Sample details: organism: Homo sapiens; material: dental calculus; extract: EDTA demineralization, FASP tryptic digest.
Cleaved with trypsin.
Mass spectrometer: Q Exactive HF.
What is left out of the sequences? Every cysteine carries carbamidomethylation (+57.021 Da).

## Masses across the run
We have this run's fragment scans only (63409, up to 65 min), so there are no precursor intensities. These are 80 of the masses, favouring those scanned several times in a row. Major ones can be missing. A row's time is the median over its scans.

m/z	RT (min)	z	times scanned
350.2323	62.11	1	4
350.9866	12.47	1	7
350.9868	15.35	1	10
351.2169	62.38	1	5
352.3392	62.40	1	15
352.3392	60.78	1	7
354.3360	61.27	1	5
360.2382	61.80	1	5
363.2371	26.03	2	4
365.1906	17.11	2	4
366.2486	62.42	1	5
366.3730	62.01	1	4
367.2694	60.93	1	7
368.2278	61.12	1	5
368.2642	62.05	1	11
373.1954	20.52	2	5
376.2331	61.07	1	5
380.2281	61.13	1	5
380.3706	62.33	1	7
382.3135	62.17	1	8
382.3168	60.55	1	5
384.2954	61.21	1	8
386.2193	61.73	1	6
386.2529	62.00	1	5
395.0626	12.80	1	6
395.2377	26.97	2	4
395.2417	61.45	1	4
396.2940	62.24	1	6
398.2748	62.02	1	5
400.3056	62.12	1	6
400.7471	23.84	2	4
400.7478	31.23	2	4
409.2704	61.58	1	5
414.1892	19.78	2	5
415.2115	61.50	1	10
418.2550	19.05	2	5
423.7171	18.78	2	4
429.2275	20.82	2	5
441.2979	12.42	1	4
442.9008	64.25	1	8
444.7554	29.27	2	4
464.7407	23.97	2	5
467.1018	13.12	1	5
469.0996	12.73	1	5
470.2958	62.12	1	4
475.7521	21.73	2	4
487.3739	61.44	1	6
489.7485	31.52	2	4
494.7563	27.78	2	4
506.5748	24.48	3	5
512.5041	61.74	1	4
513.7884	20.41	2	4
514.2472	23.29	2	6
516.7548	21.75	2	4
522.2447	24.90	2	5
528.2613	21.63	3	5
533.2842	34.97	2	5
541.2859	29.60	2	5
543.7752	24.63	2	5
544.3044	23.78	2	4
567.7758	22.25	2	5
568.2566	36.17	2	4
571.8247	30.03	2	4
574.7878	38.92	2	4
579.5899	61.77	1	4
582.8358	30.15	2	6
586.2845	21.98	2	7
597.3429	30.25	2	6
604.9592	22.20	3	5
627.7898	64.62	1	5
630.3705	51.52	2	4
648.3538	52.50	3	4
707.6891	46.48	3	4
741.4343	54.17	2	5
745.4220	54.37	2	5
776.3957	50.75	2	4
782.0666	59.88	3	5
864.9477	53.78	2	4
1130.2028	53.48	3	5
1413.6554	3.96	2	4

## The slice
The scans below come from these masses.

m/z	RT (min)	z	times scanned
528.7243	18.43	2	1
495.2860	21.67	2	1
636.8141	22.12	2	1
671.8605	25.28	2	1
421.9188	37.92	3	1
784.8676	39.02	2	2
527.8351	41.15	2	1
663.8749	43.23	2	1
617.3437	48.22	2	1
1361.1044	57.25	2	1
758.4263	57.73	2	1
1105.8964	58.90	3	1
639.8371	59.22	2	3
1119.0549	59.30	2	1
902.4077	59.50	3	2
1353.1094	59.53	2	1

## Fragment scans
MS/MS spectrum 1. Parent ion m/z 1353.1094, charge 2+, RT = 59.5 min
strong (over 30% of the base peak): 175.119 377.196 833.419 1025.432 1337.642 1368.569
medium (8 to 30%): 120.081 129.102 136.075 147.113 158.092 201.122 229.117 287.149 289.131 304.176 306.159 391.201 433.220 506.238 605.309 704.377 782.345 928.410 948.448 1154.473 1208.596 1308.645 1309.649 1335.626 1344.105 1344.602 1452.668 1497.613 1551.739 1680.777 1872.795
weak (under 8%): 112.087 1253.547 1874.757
Top candidate: FREGYEQDEVDEFLDEVVEAMR [secure, 99%]
What each peak is:
- R-NH3 immonium, 112.087
- F immonium, 120.081
- Y immonium, 136.075
- y1-NH3, 158.092
- y1, 175.119
- int. EV-CO, 201.122
- int. EV, 229.117
- b2-NH3, 287.149
- y2-NH3, 289.131
- b2, 304.176
- y2, 306.159
- y3, 377.196
- b3, 433.220
- y4, 506.238
- y5, 605.309
- y6, 704.377
- b6, 782.345
- y7, 833.419
- y8, 948.448
- b8, 1025.432
- b9, 1154.473
- y10, 1208.596
- b10, 1253.547
- y11, 1337.642
- parent-H2O^2+, 1344.105
- parent-NH3^2+, 1344.602
- b11, 1368.569
- y12, 1452.668
- b12, 1497.613
- y13, 1551.739
- y14, 1680.777
- b15, 1872.795

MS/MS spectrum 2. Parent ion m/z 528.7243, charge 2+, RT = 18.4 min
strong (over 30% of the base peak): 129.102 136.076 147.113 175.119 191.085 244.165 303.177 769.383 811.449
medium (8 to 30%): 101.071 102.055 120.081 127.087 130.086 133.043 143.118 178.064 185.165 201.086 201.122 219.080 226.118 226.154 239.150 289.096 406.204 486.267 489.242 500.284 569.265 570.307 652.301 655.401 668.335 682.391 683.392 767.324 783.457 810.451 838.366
Top candidate: M(+15.99)AADYADQR [secure, 99%]
What each peak is:
- Q immonium, 101.071
- Y immonium, 136.076
- y1, 175.119
- a2, 191.085
- b2, 219.080
- b3-CH4SO, 226.118
- y2, 303.177
- y4, 489.242
- y5, 652.301
- y6, 767.324
- y7, 838.366

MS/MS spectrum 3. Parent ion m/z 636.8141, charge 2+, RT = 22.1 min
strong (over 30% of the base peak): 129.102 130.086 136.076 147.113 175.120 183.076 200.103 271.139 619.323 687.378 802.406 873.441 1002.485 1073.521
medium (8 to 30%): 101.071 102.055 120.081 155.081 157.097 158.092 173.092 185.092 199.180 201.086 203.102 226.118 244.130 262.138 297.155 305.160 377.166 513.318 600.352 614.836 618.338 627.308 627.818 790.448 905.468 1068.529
Top candidate: AQAEADSSGPLAR [secure, 99%]
What each peak is:
- Q immonium, 101.071
- E immonium, 102.055
- int. GP, 155.081
- y1-NH3, 158.092
- int. AE-CO, 173.092
- y1, 175.120
- b2-NH3, 183.076
- b2, 200.103
- int. AE, 201.086
- b3, 271.139
- y5, 513.318
- y6, 600.352
- y7, 687.378
- y8, 802.406
- y9, 873.441
- y10, 1002.485
- y11, 1073.521

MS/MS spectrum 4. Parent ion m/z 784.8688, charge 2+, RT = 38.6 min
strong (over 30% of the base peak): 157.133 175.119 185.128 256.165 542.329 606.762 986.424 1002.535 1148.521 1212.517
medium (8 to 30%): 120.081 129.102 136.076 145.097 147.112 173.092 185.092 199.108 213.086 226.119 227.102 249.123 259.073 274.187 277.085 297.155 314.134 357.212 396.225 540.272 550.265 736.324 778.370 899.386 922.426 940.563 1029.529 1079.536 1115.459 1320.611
Top candidate: AIATPESYADM(+15.99)IDR [secure, 99%]
What each peak is:
- Y immonium, 136.076
- int. AT-CO, 145.097
- a2, 157.133
- int. AT, 173.092
- y1, 175.119
- b2, 185.128
- int. TP, 199.108
- int. PE, 227.102
- b3, 256.165
- int. PES, 314.134
- b4, 357.212
- y4, 550.265
- y10^2+, 606.762
- y6, 736.324
- y7, 899.386
- y8-CH4SO, 922.426
- y8, 986.424
- y9, 1115.459
- y10-CH4SO, 1148.521
- y10, 1212.517
- y12-CH4SO, 1320.611

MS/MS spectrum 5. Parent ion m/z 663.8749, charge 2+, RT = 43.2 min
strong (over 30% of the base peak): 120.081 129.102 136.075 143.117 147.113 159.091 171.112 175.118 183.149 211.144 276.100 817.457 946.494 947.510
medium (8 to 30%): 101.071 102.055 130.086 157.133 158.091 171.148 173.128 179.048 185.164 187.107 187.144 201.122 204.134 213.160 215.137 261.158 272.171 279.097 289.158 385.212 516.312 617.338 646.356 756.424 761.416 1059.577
Top candidate: GIPLESISQLNR [secure, 99%]
What each peak is:
- Q immonium, 101.071
- E immonium, 102.055
- a2, 143.117
- y1-NH3, 158.091
- b2, 171.112
- y1, 175.118
- y2, 289.158
- y5, 617.338
- y7, 817.457
- y8, 946.494
- y9, 1059.577

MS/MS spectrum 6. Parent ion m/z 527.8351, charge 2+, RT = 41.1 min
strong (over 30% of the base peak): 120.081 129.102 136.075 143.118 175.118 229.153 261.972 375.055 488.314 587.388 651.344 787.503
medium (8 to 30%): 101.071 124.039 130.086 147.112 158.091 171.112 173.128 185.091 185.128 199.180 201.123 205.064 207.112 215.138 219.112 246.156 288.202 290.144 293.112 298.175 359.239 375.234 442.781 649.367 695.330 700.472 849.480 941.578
Top candidate: LGPSLVIVTR [secure, 99%]
What each peak is:
- a2, 143.118
- y1-NH3, 158.091
- b2, 171.112
- y1, 175.118
- int. PSL, 298.175
- y3, 375.234
- y8^2+, 442.781
- y4, 488.314
- y5, 587.388
- y6, 700.472
- y7, 787.503
- y9, 941.578

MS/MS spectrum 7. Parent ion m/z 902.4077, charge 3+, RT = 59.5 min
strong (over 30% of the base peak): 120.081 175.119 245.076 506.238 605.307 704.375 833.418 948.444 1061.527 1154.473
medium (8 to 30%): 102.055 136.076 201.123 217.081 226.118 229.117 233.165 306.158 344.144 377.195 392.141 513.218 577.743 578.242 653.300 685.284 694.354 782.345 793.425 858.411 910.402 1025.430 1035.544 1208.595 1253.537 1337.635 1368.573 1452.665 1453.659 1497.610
The same neutral mass as scan 1, at another charge and at about the same time. Shared peaks include that scan's y4, y5, y6, y7, y8, y10, y11 and y12.
Top candidate: FREGYEQDEVDEFLDEVVEAMR [secure, 99%]
What each peak is:
- E immonium, 102.055
- F immonium, 120.081
- Y immonium, 136.076
- y1, 175.119
- int. EV-CO, 201.123
- int. DE-CO, 217.081
- int. EV, 229.117
- int. DE, 245.076
- y2, 306.158
- int. DEV, 344.144
- y3, 377.195
- int. DEF, 392.141
- y4, 506.238
- b8^2+, 513.218
- b9^2+, 577.743
- b9^2+ isotope, 578.242
- y5, 605.307
- b5, 653.300
- y6, 704.375
- b6, 782.345
- y7, 833.418
- b7, 910.402
- y8, 948.444
- b8, 1025.430
- y9, 1061.527
- b9, 1154.473
- y10, 1208.595
- b10, 1253.537
- y11, 1337.635
- b11, 1368.573
- y12, 1452.665
- y12 isotope, 1453.659
- b12, 1497.610

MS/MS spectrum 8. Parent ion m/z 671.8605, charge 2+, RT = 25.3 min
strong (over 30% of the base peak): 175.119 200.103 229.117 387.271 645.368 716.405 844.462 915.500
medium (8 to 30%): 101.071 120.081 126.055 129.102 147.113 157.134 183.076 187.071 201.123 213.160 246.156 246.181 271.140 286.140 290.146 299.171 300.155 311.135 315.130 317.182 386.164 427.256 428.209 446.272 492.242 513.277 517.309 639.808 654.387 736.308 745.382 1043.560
Top candidate: LDAQAQAQATVAR [secure, 99%]
What each peak is:
- Q immonium, 101.071
- y1, 175.119
- int. DA, 187.071
- int. AQ, 200.103
- a2, 201.123
- b2, 229.117
- y2, 246.156
- int. AQA, 271.140
- b3, 300.155
- int. DAQ, 315.130
- int. DAQA, 386.164
- b4, 428.209
- y4, 446.272
- y10-H2O^2+, 513.277
- y5, 517.309
- y6, 645.368
- y7, 716.405
- y8, 844.462
- y9, 915.500
- y10, 1043.560

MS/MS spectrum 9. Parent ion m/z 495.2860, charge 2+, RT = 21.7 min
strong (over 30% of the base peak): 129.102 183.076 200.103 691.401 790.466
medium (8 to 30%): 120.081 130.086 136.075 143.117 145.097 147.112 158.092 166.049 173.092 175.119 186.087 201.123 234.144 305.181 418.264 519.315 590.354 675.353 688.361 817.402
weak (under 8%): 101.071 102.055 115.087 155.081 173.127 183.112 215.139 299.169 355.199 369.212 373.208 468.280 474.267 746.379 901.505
Top candidate: AQVTATIASK [secure, 99%]
What each peak is:
- Q immonium, 101.071
- y1-H2O, 129.102
- y1-NH3, 130.086
- int. TA-CO, 145.097
- y1, 147.112
- int. TA-H2O, 155.081
- int. TA, 173.092
- int. VT-CO, 173.127
- b2-NH3, 183.076
- int. VT-H2O, 183.112
- b2, 200.103
- int. VT, 201.123
- int. TI, 215.139
- y2, 234.144
- b3, 299.169
- y3, 305.181
- int. VTAT, 373.208
- y4, 418.264
- y5, 519.315
- y6, 590.354
- y7, 691.401
- y8, 790.466
- y9-NH3, 901.505

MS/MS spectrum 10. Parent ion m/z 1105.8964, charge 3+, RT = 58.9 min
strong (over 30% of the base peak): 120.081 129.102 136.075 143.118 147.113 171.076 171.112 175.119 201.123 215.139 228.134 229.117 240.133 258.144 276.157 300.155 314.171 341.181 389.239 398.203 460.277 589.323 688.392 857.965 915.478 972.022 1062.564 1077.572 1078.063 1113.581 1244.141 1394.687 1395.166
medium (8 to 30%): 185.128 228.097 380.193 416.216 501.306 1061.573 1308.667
Top candidate: GLSTGLGDEGGFAPNLDSN(+0.98)REALELIVEAIEK [favoured, 75%]
What each peak is:
- F immonium, 120.081
- y1-H2O, 129.102
- a2, 143.118
- y1, 147.113
- b2, 171.112
- int. AL, 185.128
- int. LS, 201.123
- int. NL, 228.134
- int. LD, 229.117
- b3-H2O, 240.133
- b3, 258.144
- y2, 276.157
- int. VEA, 300.155
- int. EAL, 314.171
- b4-H2O, 341.181
- y3, 389.239
- b5-H2O, 398.203
- b5, 416.216
- y4, 460.277
- y5, 589.323
- y6, 688.392
- y15^2+, 857.965
- y16^2+, 915.478
- y17^2+, 972.022
- y19^2+, 1077.572

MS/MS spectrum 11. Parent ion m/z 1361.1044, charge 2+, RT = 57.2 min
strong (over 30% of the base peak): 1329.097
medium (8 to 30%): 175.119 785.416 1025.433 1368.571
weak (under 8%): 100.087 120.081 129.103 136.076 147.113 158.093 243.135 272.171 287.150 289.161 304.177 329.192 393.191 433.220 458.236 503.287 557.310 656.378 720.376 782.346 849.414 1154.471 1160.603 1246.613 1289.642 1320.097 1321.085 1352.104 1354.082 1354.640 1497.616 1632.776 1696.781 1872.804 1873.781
Compared with scan 1, this peptide measures about 15.99 Da heavier. The peaks in common include that scan's b3, b6, b8, b9, b11, b12, b15 and y1. Moved by the same mass: that scan's y3 to 393.191, y6 to 720.376, y7 to 849.414, y14 to 1696.781.
Top candidate: FREGYEQDEVDEFLDEVVEAM(+15.99)R [secure, 99%]
What each peak is:
- F immonium, 120.081
- Y immonium, 136.076
- y1-NH3, 158.093
- y1, 175.119
- b2-NH3, 287.150
- b2, 304.177
- y3-CH4SO, 329.192
- y3, 393.191
- b3, 433.220
- y4-CH4SO, 458.236
- y6, 720.376
- b6, 782.346
- y7-CH4SO, 785.416
- y7, 849.414
- b8, 1025.433
- b9, 1154.471
- y10-CH4SO, 1160.603
- y11-CH4SO, 1289.642
- parent-CH4SO^2+, 1329.097
- parent-H2O^2+, 1352.104
- b11, 1368.571
- b12, 1497.616
- y14-CH4SO, 1632.776
- y14, 1696.781
- b15, 1872.804

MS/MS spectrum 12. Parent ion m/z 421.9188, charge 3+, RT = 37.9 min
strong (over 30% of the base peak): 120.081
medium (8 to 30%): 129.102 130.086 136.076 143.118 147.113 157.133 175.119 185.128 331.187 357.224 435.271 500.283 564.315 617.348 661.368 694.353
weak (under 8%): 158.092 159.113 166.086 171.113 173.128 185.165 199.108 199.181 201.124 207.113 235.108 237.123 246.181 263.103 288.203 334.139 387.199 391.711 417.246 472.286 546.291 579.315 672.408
Top candidate: AIAILHEELVR [favoured, 75%]
What each peak is:
- a2, 157.133
- y1-NH3, 158.092
- y1, 175.119
- b2, 185.128
- y6^2+, 391.711

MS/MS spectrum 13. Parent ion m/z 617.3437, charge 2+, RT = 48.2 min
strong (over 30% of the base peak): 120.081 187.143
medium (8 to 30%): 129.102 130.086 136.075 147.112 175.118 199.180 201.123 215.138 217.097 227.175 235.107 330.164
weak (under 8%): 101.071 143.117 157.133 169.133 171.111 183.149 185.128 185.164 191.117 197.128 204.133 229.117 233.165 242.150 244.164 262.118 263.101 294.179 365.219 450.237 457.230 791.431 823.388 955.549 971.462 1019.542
Top candidate: TLDIDIIM(+15.99)VGK [secure, 99%]
What each peak is:
- y1-H2O, 129.102
- y1-NH3, 130.086
- y1, 147.112
- a2, 187.143
- b2-H2O, 197.128
- y2, 204.133
- b2, 215.138
- b3, 330.164
- y4, 450.237
- int. LDID, 457.230
- y7, 791.431
- y9, 1019.542

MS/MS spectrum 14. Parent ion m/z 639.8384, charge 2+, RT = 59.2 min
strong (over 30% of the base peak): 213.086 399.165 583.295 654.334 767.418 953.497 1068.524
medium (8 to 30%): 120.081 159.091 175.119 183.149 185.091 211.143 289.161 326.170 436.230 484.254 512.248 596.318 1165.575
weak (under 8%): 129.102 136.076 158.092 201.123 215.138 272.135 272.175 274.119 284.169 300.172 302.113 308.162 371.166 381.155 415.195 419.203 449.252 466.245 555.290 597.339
Top candidate: LPDWLAFFGGR [secure, 99%]
What each peak is:
- F immonium, 120.081
- y1-NH3, 158.092
- W immonium, 159.091
- y1, 175.119
- a2, 183.149
- int. PD-CO, 185.091
- b2, 211.143
- int. PD, 213.086
- y3-NH3, 272.135
- int. WL-CO, 272.175
- int. DW-CO, 274.119
- y3, 289.161
- int. WL, 300.172
- int. DW, 302.113
- b3-H2O, 308.162
- b3, 326.170
- int. PDW, 399.165
- int. DWL, 415.195
- y4-NH3, 419.203
- y4, 436.230
- a4, 484.254
- b4, 512.248
- y5, 583.295
- y6, 654.334
- y7, 767.418
- y8, 953.497
- y9, 1068.524
- y10, 1165.575

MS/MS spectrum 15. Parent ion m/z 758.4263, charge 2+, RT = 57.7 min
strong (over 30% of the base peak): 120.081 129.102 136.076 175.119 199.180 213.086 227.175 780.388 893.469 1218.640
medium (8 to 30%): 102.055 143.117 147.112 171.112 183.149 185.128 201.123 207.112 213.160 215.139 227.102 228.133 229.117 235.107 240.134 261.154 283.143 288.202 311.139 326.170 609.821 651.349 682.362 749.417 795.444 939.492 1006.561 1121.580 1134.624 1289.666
Top candidate: LLAPDLLEAYLER [secure, 99%]
What each peak is:
- E immonium, 102.055
- Y immonium, 136.076
- y1, 175.119
- int. LA, 185.128
- a2, 199.180
- int. DL-CO, 201.123
- int. AY-CO, 207.112
- int. PD, 213.086
- b2, 227.175
- int. DL, 229.117
- int. AY, 235.107
- int. PDL, 326.170
- y10^2+, 609.821
- y5, 651.349
- parent-H2O^2+, 749.417
- y6, 780.388
- y7, 893.469
- y8, 1006.561
- y9, 1121.580
- y10, 1218.640
- y11, 1289.666

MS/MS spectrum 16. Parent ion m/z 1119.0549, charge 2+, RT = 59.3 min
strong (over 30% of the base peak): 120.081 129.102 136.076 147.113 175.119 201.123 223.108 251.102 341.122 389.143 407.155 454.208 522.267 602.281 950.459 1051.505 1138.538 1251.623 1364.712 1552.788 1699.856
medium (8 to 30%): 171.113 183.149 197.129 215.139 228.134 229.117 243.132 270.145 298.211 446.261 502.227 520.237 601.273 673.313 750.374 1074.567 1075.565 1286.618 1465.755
Top candidate: SYSSIFSTLISTAEIDEAFR [secure, 99%]
What each peak is:
- F immonium, 120.081
- Y immonium, 136.076
- y1, 175.119
- int. TL-H2O, 197.129
- int. SI, 201.123
- int. TL, 215.139
- a2, 223.108
- int. ID, 229.117
- int. EI, 243.132
- b2, 251.102
- b4-H2O, 407.155
- b5-H2O, 520.237
- y4, 522.267
- y6, 750.374
- y8, 950.459
- y9, 1051.505
- y10, 1138.538
- y11, 1251.623
- y12, 1364.712
- y13, 1465.755
- y14, 1552.788
- y15, 1699.856

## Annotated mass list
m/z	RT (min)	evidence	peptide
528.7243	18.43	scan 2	M(+15.99)AADYADQR
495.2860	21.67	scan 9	AQVTATIASK
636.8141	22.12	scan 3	AQAEADSSGPLAR
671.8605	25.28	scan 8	LDAQAQAQATVAR
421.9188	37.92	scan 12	AIAILHEELVR (uncertain)
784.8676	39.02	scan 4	AIATPESYADM(+15.99)IDR
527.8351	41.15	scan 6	LGPSLVIVTR
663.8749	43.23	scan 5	GIPLESISQLNR
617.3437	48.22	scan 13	TLDIDIIM(+15.99)VGK
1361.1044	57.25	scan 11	FREGYEQDEVDEFLDEVVEAM(+15.99)R
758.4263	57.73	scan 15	LLAPDLLEAYLER
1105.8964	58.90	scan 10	GLSTGLGDEGGFAPNLDSN(+0.98)REALELIVEAIEK (uncertain)
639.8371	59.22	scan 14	LPDWLAFFGGR
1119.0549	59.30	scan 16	SYSSIFSTLISTAEIDEAFR
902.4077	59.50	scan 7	FREGYEQDEVDEFLDEVVEAMR
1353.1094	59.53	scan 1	FREGYEQDEVDEFLDEVVEAMR